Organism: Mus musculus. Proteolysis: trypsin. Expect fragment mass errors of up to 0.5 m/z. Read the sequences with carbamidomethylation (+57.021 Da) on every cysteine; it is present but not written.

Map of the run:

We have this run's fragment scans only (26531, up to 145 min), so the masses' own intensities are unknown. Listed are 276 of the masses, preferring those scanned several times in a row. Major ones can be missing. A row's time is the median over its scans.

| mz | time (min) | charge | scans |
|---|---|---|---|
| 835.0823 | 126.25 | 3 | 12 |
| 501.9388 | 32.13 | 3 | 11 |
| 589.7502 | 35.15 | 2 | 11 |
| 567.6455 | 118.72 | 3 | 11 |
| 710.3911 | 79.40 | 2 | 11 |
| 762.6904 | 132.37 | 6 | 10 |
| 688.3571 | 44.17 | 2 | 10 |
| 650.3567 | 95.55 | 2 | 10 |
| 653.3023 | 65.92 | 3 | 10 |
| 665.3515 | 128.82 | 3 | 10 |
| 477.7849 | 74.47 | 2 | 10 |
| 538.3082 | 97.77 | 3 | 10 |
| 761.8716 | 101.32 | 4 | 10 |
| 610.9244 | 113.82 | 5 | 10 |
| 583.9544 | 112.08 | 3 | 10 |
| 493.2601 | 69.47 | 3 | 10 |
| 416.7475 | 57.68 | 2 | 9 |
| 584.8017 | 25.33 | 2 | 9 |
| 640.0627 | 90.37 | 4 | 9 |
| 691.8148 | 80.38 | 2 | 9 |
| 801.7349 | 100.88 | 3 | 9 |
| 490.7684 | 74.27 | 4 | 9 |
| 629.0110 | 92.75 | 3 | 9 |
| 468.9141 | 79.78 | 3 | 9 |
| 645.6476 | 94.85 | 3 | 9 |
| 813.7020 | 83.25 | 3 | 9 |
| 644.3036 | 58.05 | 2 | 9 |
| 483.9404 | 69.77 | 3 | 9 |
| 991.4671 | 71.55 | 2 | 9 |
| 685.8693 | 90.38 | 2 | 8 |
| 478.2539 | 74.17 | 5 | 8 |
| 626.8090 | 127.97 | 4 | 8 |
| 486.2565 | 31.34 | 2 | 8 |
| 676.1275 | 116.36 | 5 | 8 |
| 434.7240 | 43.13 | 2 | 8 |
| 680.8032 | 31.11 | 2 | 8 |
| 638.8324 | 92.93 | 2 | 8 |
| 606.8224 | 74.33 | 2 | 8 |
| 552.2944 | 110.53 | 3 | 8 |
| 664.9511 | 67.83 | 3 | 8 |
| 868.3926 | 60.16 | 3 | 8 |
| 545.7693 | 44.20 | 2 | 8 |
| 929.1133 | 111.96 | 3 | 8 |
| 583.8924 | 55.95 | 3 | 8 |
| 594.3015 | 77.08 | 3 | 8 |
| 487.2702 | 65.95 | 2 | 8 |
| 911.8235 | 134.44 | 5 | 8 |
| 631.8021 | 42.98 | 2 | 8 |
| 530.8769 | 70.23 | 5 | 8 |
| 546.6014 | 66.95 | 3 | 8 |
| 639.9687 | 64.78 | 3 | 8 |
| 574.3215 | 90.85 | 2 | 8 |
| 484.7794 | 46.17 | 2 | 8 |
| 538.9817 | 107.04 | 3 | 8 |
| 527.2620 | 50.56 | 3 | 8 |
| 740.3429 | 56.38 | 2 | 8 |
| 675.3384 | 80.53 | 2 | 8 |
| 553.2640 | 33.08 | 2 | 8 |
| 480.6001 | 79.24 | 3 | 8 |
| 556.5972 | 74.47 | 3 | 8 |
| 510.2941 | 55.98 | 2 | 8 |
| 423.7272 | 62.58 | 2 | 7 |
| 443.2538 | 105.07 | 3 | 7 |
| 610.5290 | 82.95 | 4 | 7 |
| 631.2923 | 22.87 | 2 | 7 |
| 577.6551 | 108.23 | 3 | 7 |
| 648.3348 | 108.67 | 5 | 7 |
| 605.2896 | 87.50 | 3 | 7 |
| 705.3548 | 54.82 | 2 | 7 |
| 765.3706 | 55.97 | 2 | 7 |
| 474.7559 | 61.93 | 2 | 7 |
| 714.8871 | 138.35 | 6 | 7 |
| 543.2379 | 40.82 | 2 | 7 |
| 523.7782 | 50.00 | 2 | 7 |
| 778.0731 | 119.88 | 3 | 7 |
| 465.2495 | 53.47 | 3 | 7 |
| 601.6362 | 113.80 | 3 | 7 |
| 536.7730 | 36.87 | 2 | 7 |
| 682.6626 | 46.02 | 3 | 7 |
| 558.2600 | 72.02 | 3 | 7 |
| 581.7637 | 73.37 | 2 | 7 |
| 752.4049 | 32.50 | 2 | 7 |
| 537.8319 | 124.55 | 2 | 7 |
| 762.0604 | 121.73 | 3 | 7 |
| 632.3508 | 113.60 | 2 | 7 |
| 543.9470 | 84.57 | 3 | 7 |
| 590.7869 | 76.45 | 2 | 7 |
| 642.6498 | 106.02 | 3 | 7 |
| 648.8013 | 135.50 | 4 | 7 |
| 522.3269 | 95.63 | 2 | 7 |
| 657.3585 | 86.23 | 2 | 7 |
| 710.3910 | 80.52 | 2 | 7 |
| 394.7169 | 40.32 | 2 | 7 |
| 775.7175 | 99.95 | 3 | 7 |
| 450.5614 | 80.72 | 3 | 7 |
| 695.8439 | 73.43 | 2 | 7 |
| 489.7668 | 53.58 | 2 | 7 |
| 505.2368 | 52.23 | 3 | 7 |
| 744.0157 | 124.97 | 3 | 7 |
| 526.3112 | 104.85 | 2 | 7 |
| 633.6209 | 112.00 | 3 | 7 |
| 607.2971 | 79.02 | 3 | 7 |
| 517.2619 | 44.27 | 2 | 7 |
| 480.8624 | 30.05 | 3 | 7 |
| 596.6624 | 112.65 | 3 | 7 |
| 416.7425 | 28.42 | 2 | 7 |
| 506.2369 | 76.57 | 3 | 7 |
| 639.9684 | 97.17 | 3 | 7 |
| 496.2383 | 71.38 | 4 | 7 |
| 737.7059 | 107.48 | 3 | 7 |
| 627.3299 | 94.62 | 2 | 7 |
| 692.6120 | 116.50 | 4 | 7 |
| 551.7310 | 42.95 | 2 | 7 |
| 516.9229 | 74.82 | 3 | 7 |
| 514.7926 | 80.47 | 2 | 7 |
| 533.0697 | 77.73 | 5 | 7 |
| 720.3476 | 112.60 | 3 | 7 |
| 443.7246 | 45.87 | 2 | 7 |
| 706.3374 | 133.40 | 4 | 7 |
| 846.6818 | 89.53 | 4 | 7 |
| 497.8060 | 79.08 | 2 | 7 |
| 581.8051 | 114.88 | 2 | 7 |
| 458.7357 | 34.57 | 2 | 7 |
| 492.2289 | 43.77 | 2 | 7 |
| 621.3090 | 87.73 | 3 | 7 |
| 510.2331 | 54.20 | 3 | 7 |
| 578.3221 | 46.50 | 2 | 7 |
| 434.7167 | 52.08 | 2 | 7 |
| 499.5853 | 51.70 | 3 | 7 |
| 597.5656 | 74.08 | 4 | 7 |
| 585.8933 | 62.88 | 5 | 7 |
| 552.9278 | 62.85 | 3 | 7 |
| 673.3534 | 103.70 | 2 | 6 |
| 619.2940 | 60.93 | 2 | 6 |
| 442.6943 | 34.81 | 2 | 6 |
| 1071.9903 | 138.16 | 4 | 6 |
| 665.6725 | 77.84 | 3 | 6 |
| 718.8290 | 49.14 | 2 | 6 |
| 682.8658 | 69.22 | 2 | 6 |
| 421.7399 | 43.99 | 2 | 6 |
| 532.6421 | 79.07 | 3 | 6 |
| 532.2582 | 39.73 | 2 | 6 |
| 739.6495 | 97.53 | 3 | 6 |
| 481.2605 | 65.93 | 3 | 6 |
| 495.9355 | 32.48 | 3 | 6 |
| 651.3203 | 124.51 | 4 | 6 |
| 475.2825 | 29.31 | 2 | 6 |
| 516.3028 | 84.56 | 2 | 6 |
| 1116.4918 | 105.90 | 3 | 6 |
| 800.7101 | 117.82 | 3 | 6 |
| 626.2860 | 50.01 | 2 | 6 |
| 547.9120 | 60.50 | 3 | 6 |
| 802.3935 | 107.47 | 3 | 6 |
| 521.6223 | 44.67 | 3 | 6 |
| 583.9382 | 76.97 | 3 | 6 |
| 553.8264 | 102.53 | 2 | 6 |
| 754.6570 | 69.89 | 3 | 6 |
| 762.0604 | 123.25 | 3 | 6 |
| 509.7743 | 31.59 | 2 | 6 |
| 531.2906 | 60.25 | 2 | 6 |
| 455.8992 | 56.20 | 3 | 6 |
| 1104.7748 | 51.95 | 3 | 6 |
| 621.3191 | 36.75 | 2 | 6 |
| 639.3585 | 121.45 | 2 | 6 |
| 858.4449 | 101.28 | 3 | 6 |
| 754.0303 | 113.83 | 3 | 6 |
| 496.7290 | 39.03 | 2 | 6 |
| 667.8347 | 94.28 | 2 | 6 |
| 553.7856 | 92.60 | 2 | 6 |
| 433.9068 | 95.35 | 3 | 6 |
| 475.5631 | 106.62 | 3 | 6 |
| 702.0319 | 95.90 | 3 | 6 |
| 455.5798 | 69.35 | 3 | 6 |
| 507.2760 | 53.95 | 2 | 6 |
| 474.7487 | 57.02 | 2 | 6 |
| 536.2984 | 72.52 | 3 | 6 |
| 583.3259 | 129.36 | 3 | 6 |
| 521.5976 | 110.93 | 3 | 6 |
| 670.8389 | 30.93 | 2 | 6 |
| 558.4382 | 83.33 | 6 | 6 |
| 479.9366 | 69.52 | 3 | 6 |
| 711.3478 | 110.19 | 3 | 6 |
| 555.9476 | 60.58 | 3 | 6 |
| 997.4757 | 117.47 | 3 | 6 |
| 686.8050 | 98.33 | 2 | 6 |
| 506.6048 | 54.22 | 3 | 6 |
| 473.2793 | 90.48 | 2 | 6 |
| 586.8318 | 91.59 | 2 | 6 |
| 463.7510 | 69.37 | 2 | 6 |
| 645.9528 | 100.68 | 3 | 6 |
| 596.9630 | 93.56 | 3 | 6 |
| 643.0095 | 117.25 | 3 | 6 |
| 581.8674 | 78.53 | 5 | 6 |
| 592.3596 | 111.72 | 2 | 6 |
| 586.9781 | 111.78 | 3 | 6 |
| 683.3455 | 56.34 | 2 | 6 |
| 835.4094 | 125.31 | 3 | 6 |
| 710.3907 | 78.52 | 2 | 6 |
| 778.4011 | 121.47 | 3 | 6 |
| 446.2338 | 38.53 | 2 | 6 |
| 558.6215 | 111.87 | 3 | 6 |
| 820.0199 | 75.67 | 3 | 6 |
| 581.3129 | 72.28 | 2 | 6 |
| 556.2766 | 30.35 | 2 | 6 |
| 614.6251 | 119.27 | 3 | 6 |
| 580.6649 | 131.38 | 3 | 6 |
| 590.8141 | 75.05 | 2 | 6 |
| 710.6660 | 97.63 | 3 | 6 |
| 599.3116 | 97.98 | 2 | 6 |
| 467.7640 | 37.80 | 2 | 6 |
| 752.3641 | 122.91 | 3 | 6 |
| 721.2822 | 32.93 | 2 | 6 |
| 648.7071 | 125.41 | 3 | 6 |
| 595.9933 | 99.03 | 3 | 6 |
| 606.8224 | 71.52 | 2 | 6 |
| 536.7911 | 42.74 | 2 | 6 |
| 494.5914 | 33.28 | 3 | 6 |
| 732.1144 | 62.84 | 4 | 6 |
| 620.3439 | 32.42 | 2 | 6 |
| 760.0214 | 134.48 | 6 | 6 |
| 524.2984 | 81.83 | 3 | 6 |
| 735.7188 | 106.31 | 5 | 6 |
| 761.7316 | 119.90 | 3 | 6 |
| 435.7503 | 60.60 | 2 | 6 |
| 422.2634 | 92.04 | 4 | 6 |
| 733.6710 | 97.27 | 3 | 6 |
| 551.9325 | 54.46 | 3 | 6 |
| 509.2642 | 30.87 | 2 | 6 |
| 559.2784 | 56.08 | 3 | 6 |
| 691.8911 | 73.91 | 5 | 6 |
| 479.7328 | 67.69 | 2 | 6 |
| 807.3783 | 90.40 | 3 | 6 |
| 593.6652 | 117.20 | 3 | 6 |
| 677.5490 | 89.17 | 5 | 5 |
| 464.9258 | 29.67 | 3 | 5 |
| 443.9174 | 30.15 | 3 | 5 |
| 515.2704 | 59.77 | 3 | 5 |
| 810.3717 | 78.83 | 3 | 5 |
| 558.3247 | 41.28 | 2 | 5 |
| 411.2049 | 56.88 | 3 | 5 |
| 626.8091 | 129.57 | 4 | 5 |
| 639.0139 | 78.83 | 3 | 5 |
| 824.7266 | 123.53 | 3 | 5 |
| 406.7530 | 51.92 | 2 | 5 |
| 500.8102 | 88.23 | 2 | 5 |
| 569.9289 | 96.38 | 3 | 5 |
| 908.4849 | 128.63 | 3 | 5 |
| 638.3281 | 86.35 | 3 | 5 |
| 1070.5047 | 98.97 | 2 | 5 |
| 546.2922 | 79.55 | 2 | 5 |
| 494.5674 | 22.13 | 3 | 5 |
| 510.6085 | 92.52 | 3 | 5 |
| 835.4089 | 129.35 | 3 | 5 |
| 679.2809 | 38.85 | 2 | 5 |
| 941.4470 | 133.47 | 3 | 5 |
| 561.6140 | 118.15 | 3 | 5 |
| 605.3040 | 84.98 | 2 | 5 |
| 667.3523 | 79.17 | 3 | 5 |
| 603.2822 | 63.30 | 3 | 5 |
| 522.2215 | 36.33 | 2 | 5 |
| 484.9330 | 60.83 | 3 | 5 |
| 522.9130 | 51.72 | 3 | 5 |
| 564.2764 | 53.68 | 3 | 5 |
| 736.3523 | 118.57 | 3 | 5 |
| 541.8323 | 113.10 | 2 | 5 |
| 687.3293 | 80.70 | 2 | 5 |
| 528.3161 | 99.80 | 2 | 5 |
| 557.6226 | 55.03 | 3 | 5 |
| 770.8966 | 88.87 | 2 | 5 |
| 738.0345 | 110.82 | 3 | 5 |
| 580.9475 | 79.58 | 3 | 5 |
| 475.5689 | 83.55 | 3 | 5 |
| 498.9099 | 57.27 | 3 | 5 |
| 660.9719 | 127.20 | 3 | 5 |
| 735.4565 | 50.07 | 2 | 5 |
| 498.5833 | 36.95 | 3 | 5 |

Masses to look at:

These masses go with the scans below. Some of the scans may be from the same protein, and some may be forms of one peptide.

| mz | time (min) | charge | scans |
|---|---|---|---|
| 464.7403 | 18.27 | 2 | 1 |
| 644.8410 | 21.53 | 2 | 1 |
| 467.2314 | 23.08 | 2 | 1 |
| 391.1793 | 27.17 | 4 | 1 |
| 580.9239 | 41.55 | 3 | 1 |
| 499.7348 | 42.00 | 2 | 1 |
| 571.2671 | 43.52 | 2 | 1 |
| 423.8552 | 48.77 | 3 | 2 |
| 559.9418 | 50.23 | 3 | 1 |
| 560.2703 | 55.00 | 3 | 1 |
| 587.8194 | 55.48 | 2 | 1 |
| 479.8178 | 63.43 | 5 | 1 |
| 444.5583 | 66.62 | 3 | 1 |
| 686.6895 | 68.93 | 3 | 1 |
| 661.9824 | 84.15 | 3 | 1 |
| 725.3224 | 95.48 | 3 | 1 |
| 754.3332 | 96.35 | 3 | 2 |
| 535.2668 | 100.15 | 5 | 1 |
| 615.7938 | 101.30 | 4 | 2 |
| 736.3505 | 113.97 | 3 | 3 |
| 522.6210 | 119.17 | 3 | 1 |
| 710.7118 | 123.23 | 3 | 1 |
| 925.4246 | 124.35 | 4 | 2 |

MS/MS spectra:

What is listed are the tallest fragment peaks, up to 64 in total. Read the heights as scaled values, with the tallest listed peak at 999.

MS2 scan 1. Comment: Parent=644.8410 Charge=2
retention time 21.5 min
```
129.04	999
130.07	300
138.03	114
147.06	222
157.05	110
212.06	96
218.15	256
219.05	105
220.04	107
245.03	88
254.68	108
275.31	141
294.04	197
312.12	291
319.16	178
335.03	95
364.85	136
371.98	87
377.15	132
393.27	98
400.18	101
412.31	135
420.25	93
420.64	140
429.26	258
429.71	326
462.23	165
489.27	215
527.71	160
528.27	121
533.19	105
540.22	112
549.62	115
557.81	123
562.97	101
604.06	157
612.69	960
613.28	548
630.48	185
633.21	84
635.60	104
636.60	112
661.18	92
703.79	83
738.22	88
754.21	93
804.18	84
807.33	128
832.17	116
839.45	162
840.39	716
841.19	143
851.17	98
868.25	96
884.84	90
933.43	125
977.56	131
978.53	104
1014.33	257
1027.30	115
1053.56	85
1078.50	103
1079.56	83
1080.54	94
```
Ion assignments: 218.15 is y2 +AK, 319.16 is y3 +T, 533.19 is y5 +TI, 840.39 is y8 +HGL, 977.56 is y9 +H, 489.27 is y9(2+), 557.81 is y10(2+) +H, 312.12 is b3 +SSH, 129.04 is y1-H2O, 157.05 is b2-H2O, 294.04 is b3-H2O, 738.22 is b7-H2O, 839.45 is b8-H2O, 1053.56 is b10-H2O, 147.06 is y1 or a2, 841.19 is y8 13C, 978.53 is y9 13C
Top candidate: SSHHHGLTITAK (prob. 99%)
From: Protein AMBP (Ambp, Q07456)

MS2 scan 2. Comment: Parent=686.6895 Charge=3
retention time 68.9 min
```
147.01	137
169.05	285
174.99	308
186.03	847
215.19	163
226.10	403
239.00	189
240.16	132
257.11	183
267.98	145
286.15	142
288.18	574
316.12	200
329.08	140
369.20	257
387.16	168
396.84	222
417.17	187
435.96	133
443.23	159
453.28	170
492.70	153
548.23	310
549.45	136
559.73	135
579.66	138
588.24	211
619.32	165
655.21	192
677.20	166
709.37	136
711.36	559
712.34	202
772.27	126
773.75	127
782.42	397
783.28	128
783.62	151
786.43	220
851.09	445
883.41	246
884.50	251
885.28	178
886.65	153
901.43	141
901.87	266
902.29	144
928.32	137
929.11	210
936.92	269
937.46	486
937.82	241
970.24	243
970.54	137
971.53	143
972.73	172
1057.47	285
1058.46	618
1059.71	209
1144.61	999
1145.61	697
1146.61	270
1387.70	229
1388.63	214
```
Ion assignments: 174.99 is y1 +R, 288.18 is y2 +L, 417.17 is y3 +E, 548.23 is y4 +M, 711.36 is y5 +Y, 782.42 is y6 +A, 883.41 is y7 +T, 970.54 is y8 +S, 1057.47 is y9 +S, 1144.61 is y10 +S, 1387.70 is y12 +DK, 851.09 is y15(2+) +LTV, 901.87 is y16(2+) +T, 937.46 is y17(2+) +A, 186.03 is b2 +GK, 257.11 is b3 +A, 786.43 is b8, 588.24 is b12(2+), 169.05 is b2-NH3, 453.28 is b5-H2O, 443.23 is a5, 712.34 is y5 13C, 783.28 is y6 13C, 1145.61 is y10 13C, 1388.63 is y12 13C
Top candidate: GKATLTVDKSSSTAYMELR (prob. 98%)
From: Immunoglobulin heavy variable 1-26 (Ighv1-26, A0A075B5V0)

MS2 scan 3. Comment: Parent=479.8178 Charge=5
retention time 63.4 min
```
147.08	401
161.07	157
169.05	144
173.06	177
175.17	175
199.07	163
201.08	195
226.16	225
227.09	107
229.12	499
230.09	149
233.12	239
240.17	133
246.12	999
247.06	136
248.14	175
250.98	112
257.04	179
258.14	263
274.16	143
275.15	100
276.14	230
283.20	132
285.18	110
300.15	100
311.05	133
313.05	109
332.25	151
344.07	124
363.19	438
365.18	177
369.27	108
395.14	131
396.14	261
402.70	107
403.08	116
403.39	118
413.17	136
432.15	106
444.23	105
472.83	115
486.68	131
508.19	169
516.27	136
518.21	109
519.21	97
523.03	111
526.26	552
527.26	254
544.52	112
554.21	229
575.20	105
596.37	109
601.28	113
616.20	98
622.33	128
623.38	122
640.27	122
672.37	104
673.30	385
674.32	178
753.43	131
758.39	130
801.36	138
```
Ion assignments: 147.08 is y1 +K, 276.14 is y2 +E, 363.19 is y3 +S, 526.26 is y4 +Y, 673.30 is y5 +F, 801.36 is y6 +K, 274.16 is b2 +CI, 258.14 is y2-H2O, 508.19 is y4-H2O, 246.12 is a2, 527.26 is y4 13C, 674.32 is y5 13C
Top candidate: CIQFHYGGCKGN(+0.98)GNKFYSEK (prob. 65%); else CIQ(+0.98)FHYGGCKGNGNKFYSEK (prob. 15%)
Same sequence; the site is what is uncertain.
From: Protein AMBP (Ambp, Q07456)

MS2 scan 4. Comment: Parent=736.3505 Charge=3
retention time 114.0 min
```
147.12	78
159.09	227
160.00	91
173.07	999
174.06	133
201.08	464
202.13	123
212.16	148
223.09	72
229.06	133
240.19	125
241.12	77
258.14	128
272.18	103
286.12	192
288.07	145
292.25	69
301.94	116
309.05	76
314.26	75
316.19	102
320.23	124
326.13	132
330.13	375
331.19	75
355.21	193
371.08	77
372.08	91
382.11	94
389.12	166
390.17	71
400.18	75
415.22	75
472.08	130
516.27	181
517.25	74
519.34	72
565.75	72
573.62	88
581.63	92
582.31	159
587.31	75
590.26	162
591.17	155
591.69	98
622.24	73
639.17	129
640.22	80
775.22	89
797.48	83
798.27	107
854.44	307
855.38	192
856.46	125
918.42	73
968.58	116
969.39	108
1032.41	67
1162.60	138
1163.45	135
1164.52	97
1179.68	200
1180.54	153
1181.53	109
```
Ion assignments: 147.12 is y1 +K, 389.12 is y3 +NQ, 639.17 is y5 +SY, 320.23 is y5(2+), 797.48 is y7 +GT, 854.44 is y8 +G, 968.58 is y9 +N, 1179.68 is y11 +PN, 590.26 is y11(2+), 201.08 is b2 +SL, 330.13 is b3 +E, 516.27 is b4 +W, 258.14 is y2-NH3, 372.08 is y3-NH3, 622.24 is y5-NH3, 173.07 is a2, 159.09 is imm W, 517.25 is b4 13C, 855.38 is y8 13C, 1180.54 is y11 13C
Top candidate: SLEWIGDINPNNGGTSYNQK (prob. 99%)
From: Immunoglobulin heavy variable 1-26 (Ighv1-26, A0A075B5V0)

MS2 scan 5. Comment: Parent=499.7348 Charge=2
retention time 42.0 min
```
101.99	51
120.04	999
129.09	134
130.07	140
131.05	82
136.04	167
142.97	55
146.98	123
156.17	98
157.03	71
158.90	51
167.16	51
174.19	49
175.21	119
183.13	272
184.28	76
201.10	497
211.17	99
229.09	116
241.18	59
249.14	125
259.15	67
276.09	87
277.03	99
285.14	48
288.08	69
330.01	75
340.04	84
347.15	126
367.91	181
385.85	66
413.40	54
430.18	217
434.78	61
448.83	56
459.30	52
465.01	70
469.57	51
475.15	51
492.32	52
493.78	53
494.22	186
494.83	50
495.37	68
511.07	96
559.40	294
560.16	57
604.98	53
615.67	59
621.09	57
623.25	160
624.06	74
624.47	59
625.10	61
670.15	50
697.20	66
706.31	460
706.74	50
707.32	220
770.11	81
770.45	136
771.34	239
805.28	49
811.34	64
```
Ion assignments: 175.21 is y1 +R, 276.09 is y2 +T, 347.15 is y3 +A, 494.22 is y4 +M(+15.99), 623.25 is y5 +E, 770.45 is y6 +F, 229.09 is b2 +EV, 259.15 is y2-NH3, 211.17 is b2-H2O, 101.99 is a1, 201.10 is a2, 120.04 is imm F, 624.06 is y5 13C
Top candidate: EVFEM(+15.99)ATR (prob. 98%)
From: Transforming protein RhoA (Rhoa, Q9QUI0) (or a close relative)

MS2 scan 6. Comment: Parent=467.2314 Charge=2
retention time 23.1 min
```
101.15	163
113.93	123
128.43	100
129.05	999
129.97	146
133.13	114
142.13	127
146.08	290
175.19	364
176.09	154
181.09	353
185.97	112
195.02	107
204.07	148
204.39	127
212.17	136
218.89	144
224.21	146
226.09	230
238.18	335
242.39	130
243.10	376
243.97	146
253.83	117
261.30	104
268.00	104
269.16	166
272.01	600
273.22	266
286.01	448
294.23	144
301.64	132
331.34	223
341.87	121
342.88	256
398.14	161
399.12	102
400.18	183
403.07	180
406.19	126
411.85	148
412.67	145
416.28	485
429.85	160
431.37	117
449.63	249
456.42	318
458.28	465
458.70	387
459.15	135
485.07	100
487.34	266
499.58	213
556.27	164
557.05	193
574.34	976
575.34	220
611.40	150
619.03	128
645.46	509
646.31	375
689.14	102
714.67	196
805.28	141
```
Ion assignments: 175.19 is y1 +R, 416.28 is y3 +IQ, 487.34 is y4 +A, 574.34 is y5 +S, 645.46 is y6 +A, 272.01 is b2-NH3, 101.15 is a1, 458.28 is parent-H2O(2+), 575.34 is y5 13C
Top candidate: QCASAIQR (prob. 99%)
From: Nesprin-1 (Syne1, Q6ZWR6)

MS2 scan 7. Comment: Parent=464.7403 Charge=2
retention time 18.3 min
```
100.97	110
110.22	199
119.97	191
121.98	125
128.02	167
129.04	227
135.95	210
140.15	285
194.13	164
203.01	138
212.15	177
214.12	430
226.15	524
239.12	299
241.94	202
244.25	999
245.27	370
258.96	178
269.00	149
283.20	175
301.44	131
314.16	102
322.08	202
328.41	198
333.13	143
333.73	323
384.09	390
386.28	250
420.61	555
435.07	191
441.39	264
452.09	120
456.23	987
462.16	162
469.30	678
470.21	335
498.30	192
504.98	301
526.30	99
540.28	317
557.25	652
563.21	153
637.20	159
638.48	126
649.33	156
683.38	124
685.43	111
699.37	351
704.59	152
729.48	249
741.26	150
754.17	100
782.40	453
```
Ion assignments: 244.25 is y2 +PK, 469.30 is y4 +PQ, 699.37 is y6 +TE, 557.25 is b5, 685.43 is b6 +Q, 782.40 is b7 +P, 129.04 is y1-H2O, 226.15 is y2-H2O, 212.15 is b2-H2O, 314.16 is b3-NH3, 540.28 is b5-NH3, 456.23 is parent-H2O(2+)
Top candidate: QTTEPQPK (prob. 95%)
From: Neutrophil cytosol factor 2 (Ncf2, O70145)

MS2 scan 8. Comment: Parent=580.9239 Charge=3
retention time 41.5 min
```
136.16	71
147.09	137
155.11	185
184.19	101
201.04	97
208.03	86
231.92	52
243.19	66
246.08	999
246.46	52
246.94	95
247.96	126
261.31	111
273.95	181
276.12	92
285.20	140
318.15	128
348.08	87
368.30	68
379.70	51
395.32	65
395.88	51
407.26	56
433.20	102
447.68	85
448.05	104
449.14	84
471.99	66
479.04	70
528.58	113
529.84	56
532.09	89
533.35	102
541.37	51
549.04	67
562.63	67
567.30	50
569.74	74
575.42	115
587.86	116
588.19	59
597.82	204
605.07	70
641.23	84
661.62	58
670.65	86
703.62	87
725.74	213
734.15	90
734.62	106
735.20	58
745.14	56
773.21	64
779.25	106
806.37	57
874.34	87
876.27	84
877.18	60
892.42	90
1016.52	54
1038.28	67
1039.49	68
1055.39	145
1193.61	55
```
Ion assignments: 147.09 is y1 +K, 318.15 is y3 +GN, 433.20 is y4 +N(+0.98), 892.42 is y9, 1055.39 is y10 +Y, 528.58 is y10(2+), 670.65 is y12(2+) +FH, 734.62 is y13(2+) +Q, 243.19 is y2-H2O, 246.08 is a2, 136.16 is imm Y
Top candidate: CIQFHYGGCKGN(+0.98)GNK (prob. 95%)
From: Protein AMBP (Ambp, Q07456)

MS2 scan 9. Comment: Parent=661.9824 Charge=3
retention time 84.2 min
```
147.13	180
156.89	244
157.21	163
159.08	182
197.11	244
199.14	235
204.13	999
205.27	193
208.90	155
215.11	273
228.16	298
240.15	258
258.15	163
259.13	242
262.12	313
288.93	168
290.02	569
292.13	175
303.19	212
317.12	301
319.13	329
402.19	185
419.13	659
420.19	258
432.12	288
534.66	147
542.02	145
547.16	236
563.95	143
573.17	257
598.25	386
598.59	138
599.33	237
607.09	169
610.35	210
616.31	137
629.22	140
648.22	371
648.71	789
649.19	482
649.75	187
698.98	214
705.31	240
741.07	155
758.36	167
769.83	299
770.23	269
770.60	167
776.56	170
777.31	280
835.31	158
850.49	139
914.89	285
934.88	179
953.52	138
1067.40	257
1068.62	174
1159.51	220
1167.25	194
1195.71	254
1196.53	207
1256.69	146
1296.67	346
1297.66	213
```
Ion assignments: 147.13 is y1 +K, 204.13 is y2 +G, 319.13 is y3 +D, 432.12 is y4 +I, 547.16 is y5 +D, 648.22 is y6 +T, 776.56 is y7 +K, 1067.40 is y9 +YQ, 534.66 is y9(2+), 1195.71 is y11 +GA, 598.25 is y11(2+), 1296.67 is y12 +T, 648.71 is y12(2+), 705.31 is y13(2+) +I, 769.83 is y14(2+) +E, 914.89 is y16(2+) +CE, 156.89 is b2 +GV, 317.12 is b3 +C, 777.31 is b14(2+), 758.36 is y7-H2O, 1196.53 is y11 13C, 1297.66 is y12 13C
Top candidate: GVCEEITGAYQKTDIDGK (prob. 99%)
From: Protein AMBP (Ambp, Q07456)

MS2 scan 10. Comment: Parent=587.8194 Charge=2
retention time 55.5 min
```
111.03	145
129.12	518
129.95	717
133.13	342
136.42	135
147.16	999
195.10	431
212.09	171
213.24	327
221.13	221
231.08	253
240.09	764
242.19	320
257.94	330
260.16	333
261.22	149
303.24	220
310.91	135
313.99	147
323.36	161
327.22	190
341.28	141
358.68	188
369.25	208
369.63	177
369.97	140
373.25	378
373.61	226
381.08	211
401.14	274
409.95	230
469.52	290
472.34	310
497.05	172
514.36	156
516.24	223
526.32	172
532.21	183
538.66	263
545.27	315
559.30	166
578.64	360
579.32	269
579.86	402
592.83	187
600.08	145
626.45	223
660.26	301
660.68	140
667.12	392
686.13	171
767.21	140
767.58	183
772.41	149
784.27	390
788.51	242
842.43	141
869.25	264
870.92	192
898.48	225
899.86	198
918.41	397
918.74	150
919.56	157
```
Ion assignments: 147.16 is y1 +K, 260.16 is y2 +L, 373.25 is y3 +L, 472.34 is y4 +V, 559.30 is y5 +S, 660.26 is y6 +T, 788.51 is y7 +Q, 257.94 is b2 +QE, 129.12 is y1-H2O, 242.19 is y2-H2O, 240.09 is b2-H2O, 898.48 is b8-NH3, 578.64 is parent-H2O(2+)
Top candidate: QEEQTSVLLK (prob. 99%)
From: Nesprin-1 (Syne1, Q6ZWR6)

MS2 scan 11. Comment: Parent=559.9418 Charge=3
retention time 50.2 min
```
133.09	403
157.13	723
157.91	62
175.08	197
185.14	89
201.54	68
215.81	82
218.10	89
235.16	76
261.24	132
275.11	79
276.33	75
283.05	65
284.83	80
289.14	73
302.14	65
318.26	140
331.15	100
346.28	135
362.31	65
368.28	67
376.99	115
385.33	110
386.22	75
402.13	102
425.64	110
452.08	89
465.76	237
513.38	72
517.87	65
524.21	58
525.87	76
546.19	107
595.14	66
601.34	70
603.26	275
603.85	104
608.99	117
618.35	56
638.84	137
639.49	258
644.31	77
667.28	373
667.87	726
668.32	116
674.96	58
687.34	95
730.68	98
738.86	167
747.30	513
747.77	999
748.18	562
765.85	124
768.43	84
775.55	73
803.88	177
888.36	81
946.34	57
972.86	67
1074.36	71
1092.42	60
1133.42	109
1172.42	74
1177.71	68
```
Ion assignments: 175.08 is y1 +R, 687.34 is y5, 425.64 is y6(2+) +Y, 517.87 is y8(2+) +SP, 546.19 is y9(2+) +G, 603.26 is y10(2+) +N, 667.28 is y12(2+) +GA, 747.77 is y13(2+) +C, 803.88 is y14(2+) +I, 185.14 is b2 +AI, 644.31 is b7, 513.38 is y4-H2O, 157.13 is a2 or y1-H2O, 402.13 is b4 or y3, 638.84 is y11(2+) or b12(2+)
Top candidate: AICGANGSPYRENLR (prob. 99%)
From: Angiogenin (Ang, P21570)

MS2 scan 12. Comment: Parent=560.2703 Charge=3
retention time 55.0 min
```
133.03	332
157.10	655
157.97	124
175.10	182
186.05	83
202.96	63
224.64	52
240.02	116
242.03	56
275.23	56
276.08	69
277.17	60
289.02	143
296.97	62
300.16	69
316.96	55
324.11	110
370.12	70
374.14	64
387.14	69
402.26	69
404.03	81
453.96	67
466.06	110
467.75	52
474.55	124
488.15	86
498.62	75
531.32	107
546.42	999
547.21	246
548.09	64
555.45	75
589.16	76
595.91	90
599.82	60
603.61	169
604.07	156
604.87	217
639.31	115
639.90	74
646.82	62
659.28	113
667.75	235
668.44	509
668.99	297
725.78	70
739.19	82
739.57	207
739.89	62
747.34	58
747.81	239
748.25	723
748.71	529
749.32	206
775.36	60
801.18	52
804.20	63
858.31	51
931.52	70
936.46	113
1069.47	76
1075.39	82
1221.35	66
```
Relative to scan 11, this peptide measures about 0.99 Da heavier. Recurring here: scan 11's y1, y9(2+), y10(2+), y12(2+) and y13(2+).
Ion assignments: 175.10 is y1 +R, 531.32 is y4 +ENL, 474.55 is y7(2+) +PYR, 546.42 is y9(2+) +GS, 603.61 is y10(2+) +N(+0.98), 667.75 is y12(2+) +GA, 748.25 is y13(2+) +C, 374.14 is a4, 157.10 is a2 or y1-H2O, 639.31 is b12(2+) or y11(2+), 659.28 is y12-NH3(2+) or y12-H2O(2+)
Top candidate: AICGAN(+0.98)GSPYRENLR (prob. 85%)
From: Angiogenin (Ang, P21570)

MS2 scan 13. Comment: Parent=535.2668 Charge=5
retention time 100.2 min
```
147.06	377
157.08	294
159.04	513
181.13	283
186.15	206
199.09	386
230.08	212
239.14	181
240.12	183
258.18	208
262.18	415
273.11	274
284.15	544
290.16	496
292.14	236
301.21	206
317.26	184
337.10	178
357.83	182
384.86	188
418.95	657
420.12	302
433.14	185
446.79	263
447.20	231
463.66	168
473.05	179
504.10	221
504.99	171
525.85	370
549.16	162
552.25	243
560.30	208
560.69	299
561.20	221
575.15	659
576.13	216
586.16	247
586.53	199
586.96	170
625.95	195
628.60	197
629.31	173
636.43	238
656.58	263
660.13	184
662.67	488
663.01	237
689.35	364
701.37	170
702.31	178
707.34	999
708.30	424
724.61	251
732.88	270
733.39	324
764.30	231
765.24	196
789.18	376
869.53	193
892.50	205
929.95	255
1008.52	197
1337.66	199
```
Compared with scan 9, the neutral mass is about 688.37 Da heavier. The peaks in common include scan 9's b2 and y1. Moved by the same mass: that scan's y2 to 892.50 (y7 here).
Ion assignments: 147.06 is y1 +K, 284.15 is y2 +H, 447.20 is y3 +Y, 560.30 is y4 +L, 707.34 is y5 +F, 892.50 is y7 +GK, 446.79 is y7(2+), 733.39 is y12(2+), 586.16 is y14(3+) +YQ, 662.67 is y17(3+) +TGA, 157.08 is b2 +GV, 159.04 is b3(2+) +C, 575.15 is b5 +EE, 789.18 is b7 +IT, 689.35 is y5-H2O, 869.53 is y14-H2O(2+), 576.13 is b5 13C, 708.30 is y5 13C
Top candidate: GVCEEITGAYQKTDIDGKFLYHK (prob. 99%)
From: Protein AMBP (Ambp, Q07456)

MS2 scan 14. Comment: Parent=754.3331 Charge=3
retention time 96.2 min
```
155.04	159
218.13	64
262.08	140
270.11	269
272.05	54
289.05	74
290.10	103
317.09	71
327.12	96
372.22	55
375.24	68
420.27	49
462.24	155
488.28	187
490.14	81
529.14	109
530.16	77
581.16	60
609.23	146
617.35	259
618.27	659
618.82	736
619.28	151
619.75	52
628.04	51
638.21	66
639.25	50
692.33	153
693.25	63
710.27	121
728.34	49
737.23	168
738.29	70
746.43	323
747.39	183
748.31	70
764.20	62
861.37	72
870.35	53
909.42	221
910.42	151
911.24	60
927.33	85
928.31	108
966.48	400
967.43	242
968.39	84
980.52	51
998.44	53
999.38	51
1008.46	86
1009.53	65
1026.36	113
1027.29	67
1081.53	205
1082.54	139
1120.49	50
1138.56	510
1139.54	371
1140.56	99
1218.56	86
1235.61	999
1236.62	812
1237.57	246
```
Ion assignments: 375.24 is y3 +IRS, 488.28 is y4 +L, 617.35 is y5 +E, 746.43 is y6 +E, 909.42 is y7 +Y, 966.48 is y8 +G, 1081.53 is y9 +D, 1138.56 is y10 +G, 1235.61 is y11 +P, 618.27 is y11(2+), 290.10 is b2 +EC, 710.27 is b5 +KEY, 870.35 is b6 +C, 927.33 is b7 +G, 1026.36 is b8 +V, 728.34 is y6-H2O, 1120.49 is y10-H2O, 1218.56 is y11-NH3, 272.05 is b2-H2O, 529.14 is b4-H2O, 692.33 is b5-H2O, 1008.46 is b8-H2O, 998.44 is a8, 262.08 is y2 or a2, 747.39 is y6 13C, 910.42 is y7 13C, 967.43 is y8 13C, 1009.53 is b8-H2O 13C, 1027.29 is b8 13C, 1082.54 is y9 13C, 1139.54 is y10 13C, 1236.62 is y11 13C
Top candidate: ECKEYCGVPGDGYEELIRS (prob. 99%)
From: Protein AMBP (Ambp, Q07456)

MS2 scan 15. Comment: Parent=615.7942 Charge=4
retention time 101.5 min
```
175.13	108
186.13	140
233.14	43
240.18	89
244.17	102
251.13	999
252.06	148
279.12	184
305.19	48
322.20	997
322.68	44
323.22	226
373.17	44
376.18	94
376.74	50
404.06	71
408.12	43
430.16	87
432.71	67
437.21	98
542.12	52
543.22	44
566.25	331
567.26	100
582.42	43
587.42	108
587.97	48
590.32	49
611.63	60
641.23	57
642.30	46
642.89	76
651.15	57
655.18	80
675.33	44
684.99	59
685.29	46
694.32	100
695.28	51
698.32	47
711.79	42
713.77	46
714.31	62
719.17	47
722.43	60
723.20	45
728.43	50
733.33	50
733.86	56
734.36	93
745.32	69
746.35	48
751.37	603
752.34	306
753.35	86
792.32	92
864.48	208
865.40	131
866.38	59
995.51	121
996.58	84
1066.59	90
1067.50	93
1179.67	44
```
Ion assignments: none made
Top candidate: no peptide assigned

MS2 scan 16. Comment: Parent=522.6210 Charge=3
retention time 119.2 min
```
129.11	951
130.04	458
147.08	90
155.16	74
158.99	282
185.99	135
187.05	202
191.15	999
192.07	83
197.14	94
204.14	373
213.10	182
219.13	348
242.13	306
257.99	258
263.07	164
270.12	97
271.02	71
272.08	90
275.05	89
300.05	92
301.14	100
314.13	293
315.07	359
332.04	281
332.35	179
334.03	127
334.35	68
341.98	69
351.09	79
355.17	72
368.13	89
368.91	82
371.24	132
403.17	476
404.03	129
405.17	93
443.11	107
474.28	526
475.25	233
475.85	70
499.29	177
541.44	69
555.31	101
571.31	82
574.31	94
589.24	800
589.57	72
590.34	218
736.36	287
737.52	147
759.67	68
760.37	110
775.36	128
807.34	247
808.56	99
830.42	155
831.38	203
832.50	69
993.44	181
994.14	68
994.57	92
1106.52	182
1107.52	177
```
Ion assignments: 147.08 is y1 +K, 204.14 is y2 +G, 403.17 is y4 +AQ, 474.28 is y5 +A, 589.24 is y6 +D, 736.36 is y7 +F, 807.34 is y8 +A, 993.44 is y9 +W, 1106.52 is y10 +L, 219.13 is b2 +AF, 830.42 is b7, 129.11 is y1-H2O, 187.05 is y2-NH3, 555.31 is b5-H2O, 191.15 is a2, 314.13 is b3-H2O or y3-H2O, 332.04 is y3 or b3, 158.99 is imm W, 404.03 is y4 13C, 737.52 is y7 13C
Top candidate: AFIKLWAFDAAQGK (prob. 99%)
From: Protein AMBP (Ambp, Q07456)

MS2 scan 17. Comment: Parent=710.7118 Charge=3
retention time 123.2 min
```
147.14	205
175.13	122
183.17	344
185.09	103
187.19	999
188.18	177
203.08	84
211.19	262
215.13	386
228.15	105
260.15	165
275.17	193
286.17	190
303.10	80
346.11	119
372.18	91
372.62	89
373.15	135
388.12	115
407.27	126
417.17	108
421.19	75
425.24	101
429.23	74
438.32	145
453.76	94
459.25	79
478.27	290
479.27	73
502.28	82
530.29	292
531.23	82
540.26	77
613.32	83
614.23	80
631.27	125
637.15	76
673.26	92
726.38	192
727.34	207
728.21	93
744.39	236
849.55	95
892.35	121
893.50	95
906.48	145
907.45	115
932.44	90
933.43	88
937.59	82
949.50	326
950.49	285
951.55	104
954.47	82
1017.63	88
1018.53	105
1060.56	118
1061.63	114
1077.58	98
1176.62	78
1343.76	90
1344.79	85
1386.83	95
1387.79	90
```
Ion assignments: 147.14 is y1 +K, 260.15 is y2 +I, 407.27 is y3 +F, 478.27 is y4 +A, 892.35 is y7 +PCR(+0.98), 949.50 is y8 +G, 1077.58 is y9 +Q, 1176.62 is y10 +V, 1386.83 is y12 +PI, 215.13 is b2 +TI, 286.17 is b3 +A, 631.27 is b6 +ACN, 744.39 is b7 +L, 421.19 is b8(2+) +P, 954.47 is b9 +I, 932.44 is y8-NH3, 1060.56 is y9-NH3, 613.32 is b6-H2O, 726.38 is b7-H2O, 727.34 is b7-NH3, 187.19 is a2, 479.27 is y4 13C, 728.21 is b7-NH3 13C, 1387.79 is y12 13C
Top candidate: TIAACNLPIVQGPCR(+0.98)AFIK (prob. 90%)
From: Protein AMBP (Ambp, Q07456)

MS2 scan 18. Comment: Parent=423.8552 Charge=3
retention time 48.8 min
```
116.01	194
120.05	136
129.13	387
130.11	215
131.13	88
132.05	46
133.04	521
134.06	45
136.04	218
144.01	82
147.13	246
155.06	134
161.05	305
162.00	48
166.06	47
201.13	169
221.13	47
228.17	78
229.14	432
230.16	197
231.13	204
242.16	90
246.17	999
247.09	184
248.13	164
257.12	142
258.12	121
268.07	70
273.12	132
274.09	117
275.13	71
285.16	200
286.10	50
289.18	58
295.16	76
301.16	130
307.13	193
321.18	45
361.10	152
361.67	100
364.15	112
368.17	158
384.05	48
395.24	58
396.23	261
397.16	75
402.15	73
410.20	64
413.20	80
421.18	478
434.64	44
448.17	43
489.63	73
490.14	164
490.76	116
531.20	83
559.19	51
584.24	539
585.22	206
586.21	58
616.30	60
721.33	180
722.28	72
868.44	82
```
Relative to scan 8, this peptide measures about 471.21 Da lighter. The peaks in common include that scan's y1. Shifted by that mass, divided by the ion's charge: that scan's y9 to 421.18 (y4 here), y10 to 584.24 (y5 here), y12(2+) to 434.64 (y7(2+) here).
Ion assignments: 147.13 is y1 +K, 307.13 is y2 +C, 364.15 is y3 +G, 421.18 is y4 +G, 584.24 is y5 +Y, 721.33 is y6 +H, 361.10 is y6(2+), 868.44 is y7 +F, 434.64 is y7(2+), 402.15 is b3 +CIQ, 129.13 is y1-H2O, 289.18 is y2-H2O, 531.20 is b4-H2O, 133.04 is a1, 246.17 is a2, 120.05 is imm F, 136.04 is imm Y, 585.22 is y5 13C, 722.28 is y6 13C
Top candidate: CIQFHYGGCK (prob. 99%)
From: Protein AMBP (Ambp, Q07456)

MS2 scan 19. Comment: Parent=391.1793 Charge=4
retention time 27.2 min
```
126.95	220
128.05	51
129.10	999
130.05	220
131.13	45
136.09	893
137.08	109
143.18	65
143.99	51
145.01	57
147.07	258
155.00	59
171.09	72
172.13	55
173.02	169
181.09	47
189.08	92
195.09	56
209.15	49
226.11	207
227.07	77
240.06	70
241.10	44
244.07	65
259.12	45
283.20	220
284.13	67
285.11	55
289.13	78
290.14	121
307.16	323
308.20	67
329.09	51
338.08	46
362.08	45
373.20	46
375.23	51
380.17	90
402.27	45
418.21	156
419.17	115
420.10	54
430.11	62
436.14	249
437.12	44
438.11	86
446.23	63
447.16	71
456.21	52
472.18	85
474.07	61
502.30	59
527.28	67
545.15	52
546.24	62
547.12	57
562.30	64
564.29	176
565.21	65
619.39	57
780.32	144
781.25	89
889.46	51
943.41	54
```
Ion assignments: 147.07 is y1 +K, 307.16 is y2 +C, 436.14 is y3 +E, 564.29 is y4 +K, 780.32 is y6 +SE, 943.41 is y7 +Y, 173.02 is b2 +GN(+0.98), 129.10 is y1-H2O, 289.13 is y2-H2O, 290.14 is y2-NH3, 418.21 is y3-H2O, 155.00 is b2-H2O, 145.01 is a2, 472.18 is b5 or y7(2+), 136.09 is imm Y, 437.12 is y3 13C, 565.21 is y4 13C, 781.25 is y6 13C
Top candidate: GN(+0.98)GNKFYSEKECK (prob. 60%); else GNGN(+0.98)KFYSEKECK (prob. 25%)
Same sequence; the site is what is uncertain.
From: Protein AMBP (Ambp, Q07456)

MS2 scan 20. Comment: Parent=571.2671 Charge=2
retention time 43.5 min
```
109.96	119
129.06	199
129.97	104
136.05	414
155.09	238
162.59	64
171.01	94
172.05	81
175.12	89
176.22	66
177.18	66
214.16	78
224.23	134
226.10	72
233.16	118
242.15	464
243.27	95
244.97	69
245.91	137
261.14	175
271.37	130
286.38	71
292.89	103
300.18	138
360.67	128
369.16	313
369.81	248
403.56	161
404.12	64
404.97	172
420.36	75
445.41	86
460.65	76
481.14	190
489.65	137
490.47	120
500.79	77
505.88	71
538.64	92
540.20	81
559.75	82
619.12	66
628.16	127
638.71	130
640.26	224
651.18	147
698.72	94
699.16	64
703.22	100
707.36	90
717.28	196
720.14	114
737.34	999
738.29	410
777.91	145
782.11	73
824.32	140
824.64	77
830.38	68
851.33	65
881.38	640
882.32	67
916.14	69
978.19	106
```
Ion assignments: 175.12 is y1 +R, 640.26 is y6, 737.34 is y7 +P, 369.16 is y7(2+), 824.32 is y8 +S, 881.38 is y9 +G, 489.65 is y10(2+) +P, 261.14 is b2 +YP, 300.18 is b3-H2O, 628.16 is b7-H2O, 233.16 is a2, 738.29 is y7 13C, 882.32 is y9 13C
Top candidate: YPGSPGSYSAR (prob. 99%)
From: Glutaminyl-peptide cyclotransferase (Qpct, Q9CYK2)

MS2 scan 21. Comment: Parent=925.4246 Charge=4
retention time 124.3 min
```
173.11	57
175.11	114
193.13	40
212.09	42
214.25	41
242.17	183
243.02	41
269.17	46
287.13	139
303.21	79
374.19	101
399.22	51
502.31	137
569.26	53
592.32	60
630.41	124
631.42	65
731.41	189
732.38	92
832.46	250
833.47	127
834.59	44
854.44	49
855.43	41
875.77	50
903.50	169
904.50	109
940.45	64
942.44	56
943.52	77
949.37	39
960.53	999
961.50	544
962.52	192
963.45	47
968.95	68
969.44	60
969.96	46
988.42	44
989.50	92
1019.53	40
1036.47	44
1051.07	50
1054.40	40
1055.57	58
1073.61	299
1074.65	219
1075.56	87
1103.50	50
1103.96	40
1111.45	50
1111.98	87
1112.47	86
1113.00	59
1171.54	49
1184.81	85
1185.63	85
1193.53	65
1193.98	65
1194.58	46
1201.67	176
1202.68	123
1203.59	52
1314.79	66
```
Ion assignments: none made
Top candidate: no confident match

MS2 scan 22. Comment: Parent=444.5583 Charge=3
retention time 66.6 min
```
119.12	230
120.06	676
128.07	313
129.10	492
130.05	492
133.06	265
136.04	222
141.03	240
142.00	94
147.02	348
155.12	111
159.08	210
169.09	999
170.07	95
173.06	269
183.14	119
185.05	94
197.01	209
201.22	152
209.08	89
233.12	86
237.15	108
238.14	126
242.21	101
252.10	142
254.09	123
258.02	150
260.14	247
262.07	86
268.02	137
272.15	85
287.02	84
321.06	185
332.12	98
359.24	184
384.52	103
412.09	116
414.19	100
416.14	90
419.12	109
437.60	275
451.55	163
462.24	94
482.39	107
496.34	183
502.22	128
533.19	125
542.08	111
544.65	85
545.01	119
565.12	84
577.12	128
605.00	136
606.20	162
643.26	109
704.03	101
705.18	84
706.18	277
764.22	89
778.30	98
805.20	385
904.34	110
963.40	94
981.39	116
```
Ion assignments: 147.02 is y1 +K, 260.14 is y2 +L, 359.24 is y3 +V, 496.34 is y4 +H, 963.40 is y7 +CCF, 482.39 is y7(2+), 533.19 is y8(2+) +T, 169.09 is b2 +AP, 419.12 is b7(2+), 129.10 is y1-H2O, 130.05 is y1-NH3, 242.21 is y2-H2O, 120.06 is imm F
Top candidate: APVTCCFHVLK (prob. 99%)
From: C-C motif chemokine 8 (Ccl8, Q9Z121)

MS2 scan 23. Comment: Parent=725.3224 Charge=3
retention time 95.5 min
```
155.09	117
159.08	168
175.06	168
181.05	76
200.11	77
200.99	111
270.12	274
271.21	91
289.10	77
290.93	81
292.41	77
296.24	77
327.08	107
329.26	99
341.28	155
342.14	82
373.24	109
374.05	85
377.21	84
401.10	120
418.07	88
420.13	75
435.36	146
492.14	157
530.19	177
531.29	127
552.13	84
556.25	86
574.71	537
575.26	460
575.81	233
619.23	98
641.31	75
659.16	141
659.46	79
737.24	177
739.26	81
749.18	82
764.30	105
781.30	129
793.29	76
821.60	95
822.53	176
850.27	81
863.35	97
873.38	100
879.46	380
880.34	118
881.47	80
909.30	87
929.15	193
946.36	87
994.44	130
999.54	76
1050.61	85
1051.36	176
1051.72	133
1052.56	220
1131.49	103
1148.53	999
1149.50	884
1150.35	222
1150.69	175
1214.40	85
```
Compared with scan 14, this peptide measures about 87.03 Da lighter. Moved by the same mass: scan 14's y5 to 530.19 (y4 here), y6 to 659.16 (y5 here), y7 to 822.53 (y6 here), y8 to 879.46 (y7 here), y9 to 994.44 (y8 here).
Ion assignments: 175.06 is y1 +R, 530.19 is y4 +ELI, 659.16 is y5 +E, 822.53 is y6 +Y, 879.46 is y7 +G, 994.44 is y8 +D, 1051.36 is y9 +G, 1148.53 is y10 +P, 574.71 is y10(2+), 418.07 is b3 +ECK, 270.12 is y2-H2O, 641.31 is y5-H2O, 909.30 is b7-H2O, 401.10 is y3 or b3-NH3, 880.34 is y7 13C, 1149.50 is y10 13C
Top candidate: ECKEYCGVPGDGYEELIR (prob. 99%)
From: Protein AMBP (Ambp, Q07456)

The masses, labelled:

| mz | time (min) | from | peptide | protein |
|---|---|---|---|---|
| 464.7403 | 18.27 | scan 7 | QTTEPQPK | Ncf2 |
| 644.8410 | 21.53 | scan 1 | SSHHHGLTITAK | Ambp |
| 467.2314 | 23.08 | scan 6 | QCASAIQR | Syne1 |
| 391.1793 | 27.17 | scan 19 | GN(+0.98)GNKFYSEKECK (site uncertain) | Ambp |
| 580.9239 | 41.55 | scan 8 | CIQFHYGGCKGN(+0.98)GNK | Ambp |
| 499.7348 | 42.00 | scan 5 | EVFEM(+15.99)ATR | Rhoa (or a close relative) |
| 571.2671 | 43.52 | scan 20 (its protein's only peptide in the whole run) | YPGSPGSYSAR | Qpct (rests on one peptide) |
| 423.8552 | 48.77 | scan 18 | CIQFHYGGCK | Ambp |
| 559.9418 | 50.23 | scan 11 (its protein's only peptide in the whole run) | AICGANGSPYRENLR | Ang (rests on one peptide) |
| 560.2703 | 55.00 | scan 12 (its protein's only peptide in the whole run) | AICGAN(+0.98)GSPYRENLR | Ang (rests on one peptide) |
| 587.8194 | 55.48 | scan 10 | QEEQTSVLLK | Syne1 |
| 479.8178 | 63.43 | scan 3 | CIQFHYGGCKGN(+0.98)GNKFYSEK (site uncertain) | Ambp |
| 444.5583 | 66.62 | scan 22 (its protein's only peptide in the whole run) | APVTCCFHVLK | Ccl8 (rests on one peptide) |
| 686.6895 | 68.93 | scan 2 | GKATLTVDKSSSTAYMELR | Ighv1-26 |
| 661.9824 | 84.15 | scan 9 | GVCEEITGAYQKTDIDGK | Ambp |
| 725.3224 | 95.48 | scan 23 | ECKEYCGVPGDGYEELIR | Ambp |
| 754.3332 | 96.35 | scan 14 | ECKEYCGVPGDGYEELIRS | Ambp |
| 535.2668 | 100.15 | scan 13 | GVCEEITGAYQKTDIDGKFLYHK | Ambp |
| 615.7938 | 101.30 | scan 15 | not assigned | - |
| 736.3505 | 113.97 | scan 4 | SLEWIGDINPNNGGTSYNQK | Ighv1-26 |
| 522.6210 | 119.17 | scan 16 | AFIKLWAFDAAQGK | Ambp |
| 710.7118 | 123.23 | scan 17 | TIAACNLPIVQGPCR(+0.98)AFIK | Ambp |
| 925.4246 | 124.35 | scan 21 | not assigned | - |

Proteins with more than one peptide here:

- Scans 1, 3, 8, 9, 13, 14, 16, 17, 18, 19 and 23: 11 peptides of Protein AMBP (Ambp, Q07456). These scans cover residues 88-110, 137-148 and 282-349 of its 349 residues.
- Scans 2 and 4: 2 peptides of Immunoglobulin heavy variable 1-26 (Ighv1-26, A0A075B5V0). These scans cover residues 63-82 and 85-103 of its 117 residues.
- Scans 6 and 10: 2 peptides of Nesprin-1 (Syne1, Q6ZWR6). These scans cover residues 7253-7270 of its 8799 residues.